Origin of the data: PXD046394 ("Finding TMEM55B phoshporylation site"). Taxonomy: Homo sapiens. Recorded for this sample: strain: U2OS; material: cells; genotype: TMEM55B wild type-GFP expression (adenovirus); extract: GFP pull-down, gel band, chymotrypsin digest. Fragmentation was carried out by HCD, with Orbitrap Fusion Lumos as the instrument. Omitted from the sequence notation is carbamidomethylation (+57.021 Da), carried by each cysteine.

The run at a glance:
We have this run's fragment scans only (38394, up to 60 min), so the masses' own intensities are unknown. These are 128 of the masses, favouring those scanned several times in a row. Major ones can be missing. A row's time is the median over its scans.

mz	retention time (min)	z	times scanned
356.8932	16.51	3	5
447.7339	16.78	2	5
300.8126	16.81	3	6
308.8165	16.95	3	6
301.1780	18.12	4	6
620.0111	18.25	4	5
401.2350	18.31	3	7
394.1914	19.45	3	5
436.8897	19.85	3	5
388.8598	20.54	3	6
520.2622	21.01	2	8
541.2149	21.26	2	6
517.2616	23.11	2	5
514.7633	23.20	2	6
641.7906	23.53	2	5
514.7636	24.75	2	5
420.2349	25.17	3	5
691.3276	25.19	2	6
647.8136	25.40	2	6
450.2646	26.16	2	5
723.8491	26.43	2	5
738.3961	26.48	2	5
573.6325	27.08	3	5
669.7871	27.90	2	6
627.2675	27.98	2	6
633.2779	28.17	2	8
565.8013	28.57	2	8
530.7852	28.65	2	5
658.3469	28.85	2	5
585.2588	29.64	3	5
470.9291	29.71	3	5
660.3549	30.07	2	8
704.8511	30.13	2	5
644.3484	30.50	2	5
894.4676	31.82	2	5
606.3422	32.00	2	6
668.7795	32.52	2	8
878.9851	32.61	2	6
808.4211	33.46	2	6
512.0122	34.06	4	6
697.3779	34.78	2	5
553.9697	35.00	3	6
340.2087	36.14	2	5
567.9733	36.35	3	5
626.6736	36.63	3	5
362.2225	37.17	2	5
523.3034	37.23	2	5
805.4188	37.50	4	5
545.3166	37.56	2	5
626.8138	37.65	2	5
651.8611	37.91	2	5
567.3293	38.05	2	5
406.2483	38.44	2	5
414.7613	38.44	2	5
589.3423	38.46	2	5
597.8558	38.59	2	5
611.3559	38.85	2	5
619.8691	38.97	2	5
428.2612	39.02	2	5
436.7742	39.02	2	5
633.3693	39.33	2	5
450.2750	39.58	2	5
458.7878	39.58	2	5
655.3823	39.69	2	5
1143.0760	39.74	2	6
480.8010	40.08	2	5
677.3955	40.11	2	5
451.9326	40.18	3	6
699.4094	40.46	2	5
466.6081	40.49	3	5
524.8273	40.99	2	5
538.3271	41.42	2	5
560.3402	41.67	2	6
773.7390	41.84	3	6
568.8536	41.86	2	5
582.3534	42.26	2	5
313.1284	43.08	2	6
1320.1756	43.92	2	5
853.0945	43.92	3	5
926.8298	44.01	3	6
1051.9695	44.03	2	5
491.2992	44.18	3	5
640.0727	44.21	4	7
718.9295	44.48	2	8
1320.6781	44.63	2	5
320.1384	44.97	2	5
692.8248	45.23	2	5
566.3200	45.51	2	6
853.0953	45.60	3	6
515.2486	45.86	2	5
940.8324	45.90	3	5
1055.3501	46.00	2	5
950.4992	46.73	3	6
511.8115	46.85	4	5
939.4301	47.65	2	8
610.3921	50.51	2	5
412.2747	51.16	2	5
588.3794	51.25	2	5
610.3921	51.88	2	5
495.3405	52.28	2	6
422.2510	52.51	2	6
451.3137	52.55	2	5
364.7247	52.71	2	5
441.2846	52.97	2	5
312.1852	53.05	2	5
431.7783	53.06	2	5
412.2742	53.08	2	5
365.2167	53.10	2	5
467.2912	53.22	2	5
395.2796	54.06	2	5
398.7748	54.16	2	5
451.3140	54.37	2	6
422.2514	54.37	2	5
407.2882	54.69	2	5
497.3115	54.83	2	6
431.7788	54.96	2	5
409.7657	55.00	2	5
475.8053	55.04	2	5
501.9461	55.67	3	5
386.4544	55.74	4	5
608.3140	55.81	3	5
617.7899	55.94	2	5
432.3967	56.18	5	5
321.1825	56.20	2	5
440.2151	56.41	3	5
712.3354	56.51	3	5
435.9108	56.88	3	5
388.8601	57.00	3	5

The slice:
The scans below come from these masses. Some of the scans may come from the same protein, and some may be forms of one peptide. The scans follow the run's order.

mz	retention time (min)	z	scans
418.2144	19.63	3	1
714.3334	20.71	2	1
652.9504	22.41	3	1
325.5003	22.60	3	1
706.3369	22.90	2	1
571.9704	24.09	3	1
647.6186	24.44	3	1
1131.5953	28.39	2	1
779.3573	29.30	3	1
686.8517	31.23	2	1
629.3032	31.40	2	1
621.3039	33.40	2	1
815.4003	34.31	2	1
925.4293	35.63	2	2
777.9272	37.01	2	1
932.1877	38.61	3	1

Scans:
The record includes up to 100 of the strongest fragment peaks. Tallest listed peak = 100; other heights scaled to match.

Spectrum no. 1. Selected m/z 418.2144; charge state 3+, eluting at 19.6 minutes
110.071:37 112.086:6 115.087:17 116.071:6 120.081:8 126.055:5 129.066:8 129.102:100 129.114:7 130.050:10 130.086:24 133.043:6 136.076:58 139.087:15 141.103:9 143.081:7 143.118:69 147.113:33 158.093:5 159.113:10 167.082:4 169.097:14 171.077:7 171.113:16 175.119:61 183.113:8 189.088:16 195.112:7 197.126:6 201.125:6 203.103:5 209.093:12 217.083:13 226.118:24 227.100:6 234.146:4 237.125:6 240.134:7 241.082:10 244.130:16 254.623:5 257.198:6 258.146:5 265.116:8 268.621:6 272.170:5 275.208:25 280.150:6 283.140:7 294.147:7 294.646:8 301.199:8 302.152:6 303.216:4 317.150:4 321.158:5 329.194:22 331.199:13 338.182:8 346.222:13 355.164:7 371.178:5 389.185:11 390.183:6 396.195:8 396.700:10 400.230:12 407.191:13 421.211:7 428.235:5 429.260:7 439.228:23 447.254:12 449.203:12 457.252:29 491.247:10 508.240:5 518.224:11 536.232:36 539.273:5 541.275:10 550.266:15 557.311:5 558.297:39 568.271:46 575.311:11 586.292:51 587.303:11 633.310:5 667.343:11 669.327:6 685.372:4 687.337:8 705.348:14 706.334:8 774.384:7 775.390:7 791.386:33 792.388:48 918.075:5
Ions assigned:
175.119 y1
136.076 imm Y
586.292 b5
568.271 y4
558.297 a5
457.252 b4
439.228 y3
329.194 b3
550.266 y4-H2O
667.343 y5
338.182 y2
301.199 a3
429.260 a4
129.114 a1
112.086 imm R-NH3
390.183 y6-NH3^2
158.093 y1-NH3
321.158 y2-NH3
685.372 b6
Leading candidate: RTAQEVETYR
Reliability: very high
Other candidates: none found
Protein: Probable ATP-dependent RNA helicase DDX5 (DDX5, P17844)
Likely also present: DKYEPAAVSEQGDKK/4 at m/z 416.96, with y1 147.113, b2 244.130, y2 275.208, b3 407.191, y4 447.254, b4 536.232, y5 575.311, y7 791.386

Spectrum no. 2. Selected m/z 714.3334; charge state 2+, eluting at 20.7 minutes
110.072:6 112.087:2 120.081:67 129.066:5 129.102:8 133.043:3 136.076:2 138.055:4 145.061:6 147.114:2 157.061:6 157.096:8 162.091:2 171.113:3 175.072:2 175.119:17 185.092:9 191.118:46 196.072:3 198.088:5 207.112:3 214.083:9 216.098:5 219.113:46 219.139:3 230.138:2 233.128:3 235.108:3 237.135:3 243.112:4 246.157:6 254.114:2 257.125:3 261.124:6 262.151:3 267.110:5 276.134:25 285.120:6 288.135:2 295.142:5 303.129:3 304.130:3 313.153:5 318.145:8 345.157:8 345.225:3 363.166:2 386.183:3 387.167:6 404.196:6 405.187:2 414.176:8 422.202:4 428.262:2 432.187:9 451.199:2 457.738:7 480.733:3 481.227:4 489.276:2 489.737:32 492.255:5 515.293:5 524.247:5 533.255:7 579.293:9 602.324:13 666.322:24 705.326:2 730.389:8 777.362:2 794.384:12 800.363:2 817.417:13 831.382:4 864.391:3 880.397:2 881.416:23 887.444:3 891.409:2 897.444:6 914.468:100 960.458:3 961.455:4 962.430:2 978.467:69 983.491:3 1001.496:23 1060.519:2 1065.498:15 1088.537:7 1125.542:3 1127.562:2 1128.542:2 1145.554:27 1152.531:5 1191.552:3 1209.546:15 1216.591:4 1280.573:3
Ions assigned:
914.468 y9-CH4SO
978.467 y9
120.081 imm F
219.113 b2
191.118 a2
489.737 y9^2
1145.554 y12-CH4SO
276.134 b3
666.322 y6
1001.496 y10-CH4SO
881.416 y8
175.119 y1
1065.498 y10
1209.546 y12
602.324 y6-CH4SO
817.417 y8-CH4SO
794.384 y7
432.187 b5-H2O
185.092 internal SP
579.293 y5
345.157 b4-H2O
318.145 internal M(+15.99)VA
730.389 y7-CH4SO
157.096 internal SP-CO
457.738 y9-CH4SO^2
1088.537 y11-CH4SO
533.255 y10^2
145.061 internal GS
285.120 internal SQS-H2O
246.157 y2
157.061 internal SS-H2O
313.153 internal PSQ
524.247 y10-H2O^2
129.066 internal AG
492.255 y4
1152.531 y11
216.098 internal SQ
198.088 internal SQ-H2O
295.142 internal PSQ-H2O
515.293 y5-CH4SO
481.227 y9-NH3^2
961.455 y9-H2O M+1
1216.591 y13-CH4SO
960.458 y9-H2O
345.225 y3
480.733 y9-H2O^2
1191.552 y12-H2O
303.129 internal SQS
171.113 internal VA
864.391 y8-NH3
777.362 y7-NH3
175.072 internal SS
428.262 y4-CH4SO
363.166 b4
112.087 imm R-NH3
705.326 prec-H2O^2
Leading candidate: FAGSSPSQSSM(+15.99)VAR
Reliability: very high
Other candidates: none found
Protein: Interleukin-1 receptor-associated kinase 1 (IRAK1, P51617)

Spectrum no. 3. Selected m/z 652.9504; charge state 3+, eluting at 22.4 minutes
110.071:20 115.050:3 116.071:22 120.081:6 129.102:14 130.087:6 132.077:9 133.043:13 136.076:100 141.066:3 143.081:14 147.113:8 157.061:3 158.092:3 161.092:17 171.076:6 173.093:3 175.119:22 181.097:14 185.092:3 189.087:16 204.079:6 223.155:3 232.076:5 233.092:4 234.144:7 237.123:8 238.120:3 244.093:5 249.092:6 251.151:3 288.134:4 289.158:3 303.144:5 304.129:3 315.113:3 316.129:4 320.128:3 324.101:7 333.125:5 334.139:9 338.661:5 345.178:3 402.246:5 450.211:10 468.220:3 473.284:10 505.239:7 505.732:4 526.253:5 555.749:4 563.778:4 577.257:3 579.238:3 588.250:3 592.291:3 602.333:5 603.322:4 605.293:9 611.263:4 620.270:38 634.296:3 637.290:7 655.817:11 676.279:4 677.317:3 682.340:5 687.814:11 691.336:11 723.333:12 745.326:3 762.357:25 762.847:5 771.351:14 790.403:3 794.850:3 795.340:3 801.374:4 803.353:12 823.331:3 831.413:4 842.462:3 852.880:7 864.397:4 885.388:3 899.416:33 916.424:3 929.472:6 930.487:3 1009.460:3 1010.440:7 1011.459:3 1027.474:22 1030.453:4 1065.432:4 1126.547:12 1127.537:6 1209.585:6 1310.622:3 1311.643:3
Ions assigned:
136.076 imm Y
899.416 y7
762.357 y6
175.119 y1
1027.474 y8
110.071 imm H
161.092 a2
189.087 b2
771.351 y13-CH4SO^2
133.043 imm C(cam)
723.333 y12^2
1126.547 y9
803.353 y13^2
687.814 y11^2
691.336 y12-CH4SO^2
655.817 y11-CH4SO^2
450.211 y7^2
473.284 y4
605.293 y10-CH4SO^2
334.139 b3-H2O
505.239 y8-H2O^2
1010.440 y8-NH3
637.290 y10^2
324.101 internal YC
171.076 b2-H2O
249.092 internal TM(+15.99)
1209.585 y10-CH4SO
204.079 internal CA-CO
333.125 internal CAT
602.333 y5
232.076 internal CA
402.246 y3
505.732 y8-NH3^2
563.778 y9^2
158.092 y1-NH3
315.113 internal CAT-H2O
173.093 internal AT
1009.460 y8-H2O
320.128 internal ATM(+15.99)
1310.622 y11-CH4SO
745.326 y6-NH3
289.158 y2
Leading candidate: STYCATM(+15.99)VQHCEALNR
Reliability: very high
Other candidates: none found
Protein: GPN-loop GTPase 3 (GPN3, Q9UHW5)

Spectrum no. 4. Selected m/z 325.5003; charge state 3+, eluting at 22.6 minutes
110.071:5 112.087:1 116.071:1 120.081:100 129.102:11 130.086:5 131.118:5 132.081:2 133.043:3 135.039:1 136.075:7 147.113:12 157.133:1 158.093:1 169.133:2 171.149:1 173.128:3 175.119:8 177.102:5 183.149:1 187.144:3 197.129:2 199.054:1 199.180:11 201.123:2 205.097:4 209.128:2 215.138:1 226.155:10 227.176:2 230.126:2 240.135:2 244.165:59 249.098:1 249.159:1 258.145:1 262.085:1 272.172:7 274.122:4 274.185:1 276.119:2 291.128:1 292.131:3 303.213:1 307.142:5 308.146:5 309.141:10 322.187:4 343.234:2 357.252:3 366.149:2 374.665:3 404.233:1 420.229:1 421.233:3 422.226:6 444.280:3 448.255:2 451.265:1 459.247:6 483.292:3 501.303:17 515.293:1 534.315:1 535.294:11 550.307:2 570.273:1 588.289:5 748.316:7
Ions assigned:
120.081 imm F
199.180 a2
175.119 y1
748.316 y5
459.247 y3
110.071 imm H
588.289 y4
322.187 y2
133.043 imm C(cam)
374.665 y5^2
366.149 y5-NH3^2
230.126 y3^2
227.176 b2
158.093 y1-NH3
112.087 imm R-NH3
570.273 y4-H2O
Leading candidate: LLCEHFR
Reliability: very high
Other candidates: none found
Protein: Aminoacyl tRNA synthase complex-interacting multifunctional protein 2 (AIMP2, Q13155)

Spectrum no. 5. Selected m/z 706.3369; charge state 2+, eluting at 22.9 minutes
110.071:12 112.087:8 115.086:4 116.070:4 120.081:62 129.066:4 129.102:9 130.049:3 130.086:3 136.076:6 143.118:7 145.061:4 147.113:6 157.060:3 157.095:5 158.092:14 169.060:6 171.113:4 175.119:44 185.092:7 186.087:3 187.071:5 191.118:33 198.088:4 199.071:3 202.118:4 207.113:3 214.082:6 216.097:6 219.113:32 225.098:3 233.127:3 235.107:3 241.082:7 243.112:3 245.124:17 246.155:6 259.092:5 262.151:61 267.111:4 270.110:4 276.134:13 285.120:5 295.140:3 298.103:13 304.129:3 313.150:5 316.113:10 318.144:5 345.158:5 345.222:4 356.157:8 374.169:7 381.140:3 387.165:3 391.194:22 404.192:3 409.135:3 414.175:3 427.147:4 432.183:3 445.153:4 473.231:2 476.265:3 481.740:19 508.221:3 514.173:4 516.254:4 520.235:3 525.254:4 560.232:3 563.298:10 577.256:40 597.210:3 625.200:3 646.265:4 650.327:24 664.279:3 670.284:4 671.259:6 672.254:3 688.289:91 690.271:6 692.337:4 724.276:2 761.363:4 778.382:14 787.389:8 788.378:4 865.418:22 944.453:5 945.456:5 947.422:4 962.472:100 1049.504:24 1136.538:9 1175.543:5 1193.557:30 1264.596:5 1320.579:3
Compared with scan 2, the neutral mass is about 15.99 Da lighter. The peaks in common include that scan's b2, b3, y1, y2 and y3. Shifted by that mass: scan 2's y4 to 476.265, y5 to 563.298, y6 to 650.327, y7 to 778.382, y8 to 865.418.
Ions assigned:
962.472 y9
120.081 imm F
175.119 y1
191.118 a2
219.113 b2
1193.557 y12
1049.504 y10
650.327 y6
865.418 y8
481.740 y9^2
158.092 y1-NH3
778.382 y7
276.134 b3
563.298 y5
1136.538 y11
112.087 imm R-NH3
185.092 internal SP
143.118 internal VA-CO
216.097 internal SQ
246.155 y2
945.456 y9-H2O M+1
944.453 y9-H2O
1175.543 y12-H2O
1264.596 y13
345.158 b4-H2O
157.095 internal SP-CO
313.150 internal PSQ
198.088 internal SQ-H2O
129.066 internal AG
171.113 internal VA
761.363 y7-NH3
525.254 y10^2
145.061 internal GS
345.222 y3
516.254 y10-H2O^2
295.140 internal PSQ-H2O
432.183 b5-H2O
476.265 y4
473.231 y9-NH3^2
Leading candidate: FAGSSPSQSSMVAR
Reliability: very high
Other candidates: none found
Protein: Interleukin-1 receptor-associated kinase 1 (IRAK1, P51617)

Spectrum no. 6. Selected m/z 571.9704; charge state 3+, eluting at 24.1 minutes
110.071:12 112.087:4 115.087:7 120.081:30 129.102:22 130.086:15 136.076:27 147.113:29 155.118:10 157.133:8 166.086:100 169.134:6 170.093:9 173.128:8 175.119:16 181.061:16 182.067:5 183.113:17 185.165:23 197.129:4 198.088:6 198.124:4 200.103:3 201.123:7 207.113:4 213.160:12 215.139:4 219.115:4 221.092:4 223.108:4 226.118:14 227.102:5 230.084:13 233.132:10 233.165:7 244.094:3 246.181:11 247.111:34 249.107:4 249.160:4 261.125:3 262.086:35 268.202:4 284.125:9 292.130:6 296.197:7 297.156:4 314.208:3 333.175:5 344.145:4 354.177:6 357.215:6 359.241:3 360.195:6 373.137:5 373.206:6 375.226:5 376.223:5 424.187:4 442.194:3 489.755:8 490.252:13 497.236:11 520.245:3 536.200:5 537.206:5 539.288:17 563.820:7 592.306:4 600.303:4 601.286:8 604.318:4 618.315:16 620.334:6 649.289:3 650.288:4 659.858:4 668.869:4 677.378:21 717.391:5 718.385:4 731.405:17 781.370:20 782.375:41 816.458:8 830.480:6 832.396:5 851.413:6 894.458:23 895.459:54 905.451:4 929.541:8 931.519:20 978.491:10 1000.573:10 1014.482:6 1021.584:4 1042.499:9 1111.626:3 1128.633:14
Ions assigned:
262.086 b2
147.113 y1
129.102 y1-H2O
677.378 y12^2
130.086 y1-NH3
1128.633 y10
1000.573 y9
929.541 y8
816.458 y7
620.334 y11-NH3^2
198.088 b2-CH4SO
333.175 y3
717.391 y6
668.869 y12-NH3^2
297.156 b3-CH4SO
112.087 imm R-NH3
Leading candidate: NM(+15.99)VPQQALVIRN(+0.98)GEK
Reliability: very high
Other candidates: none found
Protein: Sodium/potassium-transporting ATPase subunit alpha-1 (ATP1A1, P05023)

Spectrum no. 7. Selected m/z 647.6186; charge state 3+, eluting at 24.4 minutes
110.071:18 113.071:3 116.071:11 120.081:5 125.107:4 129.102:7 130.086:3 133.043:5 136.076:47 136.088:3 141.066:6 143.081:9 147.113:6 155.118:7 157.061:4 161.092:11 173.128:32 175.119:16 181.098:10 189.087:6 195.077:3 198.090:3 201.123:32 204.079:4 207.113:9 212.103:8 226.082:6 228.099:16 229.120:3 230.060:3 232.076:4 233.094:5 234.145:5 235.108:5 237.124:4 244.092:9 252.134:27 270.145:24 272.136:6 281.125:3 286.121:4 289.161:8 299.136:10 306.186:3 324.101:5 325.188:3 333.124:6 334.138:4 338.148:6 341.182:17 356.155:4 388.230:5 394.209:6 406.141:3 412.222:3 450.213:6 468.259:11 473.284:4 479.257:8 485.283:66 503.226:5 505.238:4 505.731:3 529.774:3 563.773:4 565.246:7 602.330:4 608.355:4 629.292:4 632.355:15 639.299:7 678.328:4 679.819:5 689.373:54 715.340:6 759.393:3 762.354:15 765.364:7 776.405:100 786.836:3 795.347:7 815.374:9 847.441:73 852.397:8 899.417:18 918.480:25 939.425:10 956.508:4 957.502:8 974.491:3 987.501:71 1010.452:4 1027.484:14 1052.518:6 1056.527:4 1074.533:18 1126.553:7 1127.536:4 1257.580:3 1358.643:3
Relative to scan 3, the neutral mass is about 16.00 Da lighter. The peaks in common include scan 3's y4, y5, y6, y7, y7^2, y8, y9 and y9^2. Shifted by that mass, divided by the ion's charge: scan 3's y10^2 to 629.292, y11^2 to 679.819, y12^2 to 715.340, y13^2 to 795.347.
Ions assigned:
136.076 imm Y
110.071 imm H
899.417 y7
175.119 y1
762.354 y6
1027.484 y8
161.092 a2
289.161 y2
795.347 y13^2
1126.553 y9
715.340 y12^2
189.087 b2
272.136 y2-NH3
333.124 internal CAT
450.213 y7^2
679.819 y11^2
133.043 imm C(cam)
334.138 b3-H2O
1010.452 y8-NH3
629.292 y10^2
563.773 y9^2
473.284 y4
602.330 y5
505.238 y8-H2O^2
1257.580 y10
1358.643 y11
505.731 y8-NH3^2
786.836 y13-NH3^2
Leading candidate: STYCATMVQHCEALNR
Reliability: very high
Other candidates: none found
Protein: GPN-loop GTPase 3 (GPN3, Q9UHW5)

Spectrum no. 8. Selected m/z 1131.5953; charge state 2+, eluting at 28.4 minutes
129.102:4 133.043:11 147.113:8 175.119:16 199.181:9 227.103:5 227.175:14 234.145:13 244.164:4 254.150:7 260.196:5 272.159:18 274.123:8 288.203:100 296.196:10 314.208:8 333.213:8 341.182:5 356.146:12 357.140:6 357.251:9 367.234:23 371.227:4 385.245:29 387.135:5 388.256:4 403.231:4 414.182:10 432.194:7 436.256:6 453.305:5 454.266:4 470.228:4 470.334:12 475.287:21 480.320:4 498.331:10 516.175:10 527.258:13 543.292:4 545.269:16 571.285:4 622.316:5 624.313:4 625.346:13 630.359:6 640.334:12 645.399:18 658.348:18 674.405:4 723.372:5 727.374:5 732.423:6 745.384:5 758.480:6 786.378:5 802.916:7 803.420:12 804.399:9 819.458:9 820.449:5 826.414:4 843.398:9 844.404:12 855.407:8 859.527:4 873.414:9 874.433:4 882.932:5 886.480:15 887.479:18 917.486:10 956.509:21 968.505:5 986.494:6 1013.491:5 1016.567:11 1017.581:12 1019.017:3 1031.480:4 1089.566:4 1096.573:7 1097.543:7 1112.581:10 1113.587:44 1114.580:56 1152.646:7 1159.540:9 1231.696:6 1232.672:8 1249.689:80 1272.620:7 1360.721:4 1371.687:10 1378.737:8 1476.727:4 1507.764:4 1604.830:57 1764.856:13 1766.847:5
Ions assigned:
1249.689 y12
1604.830 y15
385.245 b4
367.234 b4-H2O
956.509 y9
272.159 internal LSA
645.399 y6
227.175 b2
234.145 y2
1764.856 y16
625.346 y12^2
356.146 internal PEE
470.334 a5
803.420 y15^2 M+1
133.043 imm C(cam)
516.175 internal CPEE
296.196 b3-H2O
498.331 b5
819.458 y8
357.251 a4
199.181 a2
333.213 y3
147.113 y1
1232.672 y12-NH3
314.208 b3
1378.737 y13
802.916 y15^2
432.194 internal SALC
1152.646 y11
254.150 internal LSA-H2O
732.423 y7
1231.696 y12-H2O
745.384 y14-H2O^2
387.135 internal CPE
882.932 y16^2
1013.491 b9
480.320 b5-H2O
1360.721 y13-H2O
1507.764 y14
129.102 y1-H2O
Leading candidate: LLSALCPEEPPVHSSAQIVSK
Reliability: very high
Other candidates: none found
Protein: Translation initiation factor eIF2B subunit gamma (EIF2B3, Q9NR50)

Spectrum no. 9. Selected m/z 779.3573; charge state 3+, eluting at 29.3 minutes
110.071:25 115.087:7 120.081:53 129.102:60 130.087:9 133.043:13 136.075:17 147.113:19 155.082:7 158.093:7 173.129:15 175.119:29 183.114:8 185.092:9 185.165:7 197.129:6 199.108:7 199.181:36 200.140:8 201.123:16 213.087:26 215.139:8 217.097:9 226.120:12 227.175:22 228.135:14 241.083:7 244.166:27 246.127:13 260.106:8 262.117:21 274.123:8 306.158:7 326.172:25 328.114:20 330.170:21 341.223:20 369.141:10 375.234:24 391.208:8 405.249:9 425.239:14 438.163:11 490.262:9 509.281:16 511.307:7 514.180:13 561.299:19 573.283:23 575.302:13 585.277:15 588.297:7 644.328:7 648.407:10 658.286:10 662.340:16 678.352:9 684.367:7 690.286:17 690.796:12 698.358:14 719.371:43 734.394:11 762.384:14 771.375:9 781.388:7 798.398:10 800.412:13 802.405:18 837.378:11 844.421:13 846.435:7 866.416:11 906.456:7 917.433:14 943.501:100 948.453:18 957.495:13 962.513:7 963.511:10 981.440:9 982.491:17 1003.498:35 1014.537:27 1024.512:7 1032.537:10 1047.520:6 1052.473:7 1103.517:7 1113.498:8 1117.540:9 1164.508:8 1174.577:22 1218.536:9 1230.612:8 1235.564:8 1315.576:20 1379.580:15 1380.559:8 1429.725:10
Ions assigned:
719.371 y7
175.119 y1
375.234 y3
1315.576 y13-CH4SO
561.299 y5
802.405 y8-CH4SO
690.286 y13^2
662.340 y6
585.277 b10^2
1379.580 y13
917.433 y9-CH4SO
133.043 imm C(cam)
844.421 b7
957.495 b8
866.416 y8
981.440 y9
490.262 y4
158.093 y1-NH3
1052.473 y10
684.367 b6
644.328 y6-H2O
Leading candidate: MKPDIVCIPDDADM(+15.99)GTADSLR
Reliability: very high
Other candidates: none found
Protein: Translation initiation factor eIF2B subunit gamma (EIF2B3, Q9NR50)

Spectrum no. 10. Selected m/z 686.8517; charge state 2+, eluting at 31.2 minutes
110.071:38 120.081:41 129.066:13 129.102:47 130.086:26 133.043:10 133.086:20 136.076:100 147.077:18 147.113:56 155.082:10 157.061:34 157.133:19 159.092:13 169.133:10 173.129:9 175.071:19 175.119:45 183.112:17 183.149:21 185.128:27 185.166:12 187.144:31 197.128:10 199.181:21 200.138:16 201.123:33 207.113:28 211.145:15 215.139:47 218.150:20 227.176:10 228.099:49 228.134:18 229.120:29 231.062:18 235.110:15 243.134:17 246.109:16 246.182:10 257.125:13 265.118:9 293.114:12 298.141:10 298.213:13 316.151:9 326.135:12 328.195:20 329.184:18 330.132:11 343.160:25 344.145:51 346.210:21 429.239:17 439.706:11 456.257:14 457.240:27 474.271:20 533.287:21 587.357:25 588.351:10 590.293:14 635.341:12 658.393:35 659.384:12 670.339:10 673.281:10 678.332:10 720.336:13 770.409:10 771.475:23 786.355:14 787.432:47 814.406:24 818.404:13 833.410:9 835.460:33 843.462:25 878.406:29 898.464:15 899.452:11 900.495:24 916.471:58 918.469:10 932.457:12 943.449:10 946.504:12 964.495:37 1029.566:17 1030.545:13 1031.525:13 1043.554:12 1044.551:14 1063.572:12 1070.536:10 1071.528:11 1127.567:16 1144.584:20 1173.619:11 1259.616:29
Ions assigned:
916.471 y7
787.432 y6
175.119 y1
457.240 b4
328.195 b3
183.112 b2-NH3
200.138 b2
898.464 y7-H2O
678.332 prec-NH3^2
1070.536 b9
Leading candidate: KAQEEQERAQR
Reliability: high
Other candidates: none found
Protein: Putative protein FAM10A5 (ST13P5, Q8NFI4)
Likely also present: SSAYESLM(+15.99)EIVK/2 at m/z 686.84, with y1 147.113, b2 175.071, b3 246.109, y2 246.182, y5 635.341, y7 835.460, y8 964.495, y9 1127.567

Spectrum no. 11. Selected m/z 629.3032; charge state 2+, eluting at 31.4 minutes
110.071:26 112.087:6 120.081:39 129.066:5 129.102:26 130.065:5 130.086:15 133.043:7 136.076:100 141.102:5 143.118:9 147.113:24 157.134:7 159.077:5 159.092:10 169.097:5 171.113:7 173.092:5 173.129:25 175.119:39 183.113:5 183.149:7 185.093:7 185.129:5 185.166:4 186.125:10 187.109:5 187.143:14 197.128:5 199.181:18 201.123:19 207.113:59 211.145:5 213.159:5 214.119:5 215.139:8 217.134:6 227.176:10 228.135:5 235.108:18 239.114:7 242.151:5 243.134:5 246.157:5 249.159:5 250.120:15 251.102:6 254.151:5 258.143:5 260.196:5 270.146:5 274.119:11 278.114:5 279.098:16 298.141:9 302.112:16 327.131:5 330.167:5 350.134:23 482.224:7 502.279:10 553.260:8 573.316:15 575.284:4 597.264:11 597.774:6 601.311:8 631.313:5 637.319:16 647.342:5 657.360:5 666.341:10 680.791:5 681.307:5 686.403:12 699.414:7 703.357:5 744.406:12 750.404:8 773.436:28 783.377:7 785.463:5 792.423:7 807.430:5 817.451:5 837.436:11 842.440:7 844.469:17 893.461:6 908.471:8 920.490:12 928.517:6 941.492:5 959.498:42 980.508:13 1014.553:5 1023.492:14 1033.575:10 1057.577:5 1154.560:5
Ions assigned:
136.076 imm Y
207.113 a2
959.498 y9-CH4SO
175.119 y1
773.436 y7-CH4SO
350.134 b3
235.108 b2
844.469 y8-CH4SO
637.319 y5
573.316 y5-CH4SO
1023.492 y9
686.403 y6-CH4SO
837.436 y7
502.279 y4-CH4SO
750.404 y6
908.471 y8
112.087 imm R-NH3
Leading candidate: AYDASLAM(+15.99)LMR
Reliability: low
Other candidates: AYDASLAMLM(+15.99)R (very low)
The doubt is over which residue is modified.
Protein: Translation initiation factor eIF2B subunit gamma (EIF2B3, Q9NR50)

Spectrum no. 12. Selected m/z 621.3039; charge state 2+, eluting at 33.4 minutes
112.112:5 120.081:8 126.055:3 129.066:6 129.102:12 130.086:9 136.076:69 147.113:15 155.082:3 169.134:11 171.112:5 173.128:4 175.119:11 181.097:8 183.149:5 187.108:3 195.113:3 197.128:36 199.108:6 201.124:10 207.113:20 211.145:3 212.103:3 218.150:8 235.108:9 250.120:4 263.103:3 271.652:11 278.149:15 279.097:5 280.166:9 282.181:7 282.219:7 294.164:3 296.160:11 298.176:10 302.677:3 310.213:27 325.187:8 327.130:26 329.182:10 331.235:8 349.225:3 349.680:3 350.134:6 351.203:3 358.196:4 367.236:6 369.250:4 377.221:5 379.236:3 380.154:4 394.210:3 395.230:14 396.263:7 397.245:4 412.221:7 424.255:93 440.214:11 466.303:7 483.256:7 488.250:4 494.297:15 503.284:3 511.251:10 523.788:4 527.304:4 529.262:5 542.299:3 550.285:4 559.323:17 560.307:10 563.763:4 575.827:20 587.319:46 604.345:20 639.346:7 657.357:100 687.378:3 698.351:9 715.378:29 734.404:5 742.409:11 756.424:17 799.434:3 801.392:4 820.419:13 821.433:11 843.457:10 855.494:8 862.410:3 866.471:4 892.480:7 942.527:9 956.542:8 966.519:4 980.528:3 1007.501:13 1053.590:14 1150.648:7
Ions assigned:
136.076 imm Y
207.113 a2
1007.501 y9
175.119 y1
821.433 y7
235.108 b2
892.480 y8
350.134 b3
734.404 y6
550.285 y4
Leading candidate: AYDASLAMLMR
Reliability: high
Other candidates: none found
Protein: Translation initiation factor eIF2B subunit gamma (EIF2B3, Q9NR50)

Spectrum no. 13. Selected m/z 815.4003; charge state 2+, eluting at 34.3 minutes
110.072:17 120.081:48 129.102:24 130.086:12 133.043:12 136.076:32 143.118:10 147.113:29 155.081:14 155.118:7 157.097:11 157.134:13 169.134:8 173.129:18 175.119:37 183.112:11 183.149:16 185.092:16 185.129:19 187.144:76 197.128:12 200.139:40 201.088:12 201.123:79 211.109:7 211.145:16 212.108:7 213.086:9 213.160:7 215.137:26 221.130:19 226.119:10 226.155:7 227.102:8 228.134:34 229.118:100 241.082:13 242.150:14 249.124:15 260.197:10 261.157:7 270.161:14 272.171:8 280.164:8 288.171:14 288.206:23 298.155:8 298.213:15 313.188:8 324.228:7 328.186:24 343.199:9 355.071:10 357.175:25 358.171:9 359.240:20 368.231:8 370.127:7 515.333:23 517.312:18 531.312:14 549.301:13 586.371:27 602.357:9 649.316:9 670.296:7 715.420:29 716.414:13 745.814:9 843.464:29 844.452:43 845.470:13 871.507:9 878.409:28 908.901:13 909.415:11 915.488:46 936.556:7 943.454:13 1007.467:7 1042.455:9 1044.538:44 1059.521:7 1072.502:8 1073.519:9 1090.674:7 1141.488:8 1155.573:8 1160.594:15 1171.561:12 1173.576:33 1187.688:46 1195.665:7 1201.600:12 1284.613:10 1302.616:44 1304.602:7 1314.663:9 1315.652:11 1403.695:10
Ions assigned:
229.118 b2
201.123 a2
915.488 y9
1302.616 y12
1044.538 y10
844.452 y8
175.119 y1
228.134 internal AGV
1173.576 y11
715.420 y7
586.371 y6
357.175 internal EAGV
328.186 b3
288.206 y2
515.333 y5
359.240 y3
1284.613 y12-H2O
1155.573 y11-H2O
211.109 b2-H2O
Leading candidate: DLVEEEAEEAGVALR
Reliability: very high
Other candidates: none found
Protein: Interleukin-1 receptor-associated kinase 1 (IRAK1, P51617)

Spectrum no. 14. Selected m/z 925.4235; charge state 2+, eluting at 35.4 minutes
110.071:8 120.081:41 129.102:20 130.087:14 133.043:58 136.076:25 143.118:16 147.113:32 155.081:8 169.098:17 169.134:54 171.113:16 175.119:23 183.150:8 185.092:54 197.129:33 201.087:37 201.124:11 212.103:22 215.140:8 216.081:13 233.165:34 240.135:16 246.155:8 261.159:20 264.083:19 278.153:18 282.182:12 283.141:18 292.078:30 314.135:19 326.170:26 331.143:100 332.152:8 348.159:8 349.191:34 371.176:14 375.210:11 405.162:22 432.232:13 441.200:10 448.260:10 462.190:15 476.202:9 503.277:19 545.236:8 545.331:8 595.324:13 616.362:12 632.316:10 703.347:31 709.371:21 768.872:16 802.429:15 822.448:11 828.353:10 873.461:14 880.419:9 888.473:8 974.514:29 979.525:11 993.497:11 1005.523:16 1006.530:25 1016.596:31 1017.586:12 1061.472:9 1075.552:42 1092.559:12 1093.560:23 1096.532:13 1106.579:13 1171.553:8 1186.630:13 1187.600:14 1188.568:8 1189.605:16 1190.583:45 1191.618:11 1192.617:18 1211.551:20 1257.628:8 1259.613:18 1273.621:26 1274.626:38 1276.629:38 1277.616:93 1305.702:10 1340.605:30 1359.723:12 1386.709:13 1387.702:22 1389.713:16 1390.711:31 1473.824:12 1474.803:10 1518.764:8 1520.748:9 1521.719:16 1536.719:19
Ions assigned:
133.043 imm C(cam)
185.092 b2
120.081 imm F
349.191 y3
147.113 y1
1340.605 y11
709.371 y6
1211.551 y10
129.102 y1-H2O
314.135 b3
1536.719 y13
278.153 y2
768.872 y13^2
130.087 y1-NH3
595.324 y5
1096.532 y9
822.448 y7
448.260 y4
Leading candidate: (+42.01)-AAEPVEDNCINFVAMK
Reliability: very high
Other candidates: none found
Protein: Interleukin-18 (IL18, Q14116)
Likely also present: AVCMLSNTTAVAEAWAR/2 at m/z 925.95, with b2 171.113, y1 175.119, y2 246.155, b3 331.143, y4 503.277, y5 632.316, y8 873.461, y10 1075.552, y11 1189.605, y12 1276.629, y13 1389.713, y14 1520.748

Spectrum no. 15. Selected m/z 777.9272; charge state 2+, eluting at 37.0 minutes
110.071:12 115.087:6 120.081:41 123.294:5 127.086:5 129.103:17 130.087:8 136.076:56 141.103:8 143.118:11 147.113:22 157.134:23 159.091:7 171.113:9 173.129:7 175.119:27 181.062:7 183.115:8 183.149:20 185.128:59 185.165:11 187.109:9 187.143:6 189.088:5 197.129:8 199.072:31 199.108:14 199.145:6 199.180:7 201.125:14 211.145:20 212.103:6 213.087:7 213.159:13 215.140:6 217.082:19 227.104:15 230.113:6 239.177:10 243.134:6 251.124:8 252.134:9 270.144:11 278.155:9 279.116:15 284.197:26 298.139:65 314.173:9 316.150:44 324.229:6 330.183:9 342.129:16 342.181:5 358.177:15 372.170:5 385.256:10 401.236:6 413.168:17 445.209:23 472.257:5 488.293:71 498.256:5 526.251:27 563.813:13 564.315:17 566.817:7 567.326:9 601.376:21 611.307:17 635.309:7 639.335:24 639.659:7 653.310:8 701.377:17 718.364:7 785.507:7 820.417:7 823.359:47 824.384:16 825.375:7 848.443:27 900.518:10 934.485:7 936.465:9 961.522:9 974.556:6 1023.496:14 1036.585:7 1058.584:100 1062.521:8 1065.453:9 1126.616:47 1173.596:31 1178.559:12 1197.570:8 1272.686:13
Ions assigned:
488.293 y4
298.139 b3-H2O
1126.616 y10
316.150 b3
199.072 b2-H2O
526.251 internal PEDAI
639.335 internal PEDAIL
147.113 y1
601.376 y5
217.082 b2
129.103 y1-H2O
564.315 y10^2 M+1
413.168 internal PEDA
342.129 internal PED
563.813 y10^2
900.518 y8
278.155 y2
936.465 b9-H2O
130.087 y1-NH3
785.507 y7
324.229 internal ILP
189.088 a2
Leading candidate: ESVLPEDAILPLMK
Reliability: very high
Other candidates: none found
Protein: Protein unc-13 homolog D (UNC13D, Q70J99)

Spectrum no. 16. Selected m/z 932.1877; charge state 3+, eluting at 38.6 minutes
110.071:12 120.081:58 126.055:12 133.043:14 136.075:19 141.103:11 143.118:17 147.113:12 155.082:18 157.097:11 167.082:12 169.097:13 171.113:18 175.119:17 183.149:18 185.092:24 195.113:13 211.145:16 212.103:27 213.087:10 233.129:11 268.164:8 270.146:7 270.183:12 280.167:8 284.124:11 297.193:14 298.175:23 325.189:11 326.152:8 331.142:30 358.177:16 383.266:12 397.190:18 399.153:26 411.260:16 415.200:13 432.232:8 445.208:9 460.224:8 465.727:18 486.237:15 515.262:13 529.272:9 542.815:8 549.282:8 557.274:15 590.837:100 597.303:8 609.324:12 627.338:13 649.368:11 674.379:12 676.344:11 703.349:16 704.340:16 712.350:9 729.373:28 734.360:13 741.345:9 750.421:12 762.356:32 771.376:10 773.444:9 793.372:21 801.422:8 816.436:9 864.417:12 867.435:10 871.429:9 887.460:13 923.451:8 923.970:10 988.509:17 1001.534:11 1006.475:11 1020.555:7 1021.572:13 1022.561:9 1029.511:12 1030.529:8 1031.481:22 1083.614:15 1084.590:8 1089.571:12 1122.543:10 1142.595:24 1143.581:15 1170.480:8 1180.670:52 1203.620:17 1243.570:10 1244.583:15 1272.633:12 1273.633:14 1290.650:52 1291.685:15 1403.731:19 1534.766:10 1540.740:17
Ions assigned:
590.837 y14^2
1180.670 y14
171.113 b2
143.118 a2
1083.614 y13
1021.572 b10
674.379 y8
147.113 y1
676.344 b7-H2O
773.444 y9
597.303 b6
Leading candidate: AVTPPMPLLTPATPGGLPPAAAVAAAAATAK
Reliability: high
Other candidates: none found
Protein: Poly(U)-binding-splicing factor PUF60 (PUF60, Q9UHX1)
Likely also present: AVCMLSNTTAIAEAWAR/2 at m/z 932.95, with y1 175.119, b3 331.142, y3 432.232, y6 703.349, y7 816.436, y10 1089.571, y12 1290.650, y13 1403.731, y14 1534.766

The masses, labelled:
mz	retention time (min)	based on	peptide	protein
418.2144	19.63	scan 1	RTAQEVETYR	DDX5
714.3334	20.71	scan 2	FAGSSPSQSSM(+15.99)VAR	IRAK1
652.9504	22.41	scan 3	STYCATM(+15.99)VQHCEALNR	GPN3
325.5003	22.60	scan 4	LLCEHFR	AIMP2
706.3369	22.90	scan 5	FAGSSPSQSSMVAR	IRAK1
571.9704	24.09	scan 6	NM(+15.99)VPQQALVIRN(+0.98)GEK	ATP1A1
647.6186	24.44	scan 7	STYCATMVQHCEALNR	GPN3
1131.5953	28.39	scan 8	LLSALCPEEPPVHSSAQIVSK	EIF2B3
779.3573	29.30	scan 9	MKPDIVCIPDDADM(+15.99)GTADSLR	EIF2B3
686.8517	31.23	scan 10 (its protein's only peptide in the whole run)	KAQEEQERAQR	ST13P5 (rests on one peptide)
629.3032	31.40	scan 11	AYDASLAM(+15.99)LMR (site uncertain)	EIF2B3
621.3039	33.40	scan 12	AYDASLAMLMR	EIF2B3
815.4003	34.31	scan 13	DLVEEEAEEAGVALR	IRAK1
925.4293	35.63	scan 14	(+42.01)-AAEPVEDNCINFVAMK	IL18
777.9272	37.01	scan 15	ESVLPEDAILPLMK	UNC13D
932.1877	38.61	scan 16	AVTPPMPLLTPATPGGLPPAAAVAAAAATAK	PUF60

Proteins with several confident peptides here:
- Scans 2, 5 and 13: 2 peptides of Interleukin-1 receptor-associated kinase 1 (IRAK1, P51617). These scans cover residues 367-380 and 436-450 of its 712 residues.
- Scans 8, 9, 11 and 12: 3 peptides of Translation initiation factor eIF2B subunit gamma (EIF2B3, Q9NR50). These scans cover residues 71-91, 123-133 and 329-349 of its 452 residues.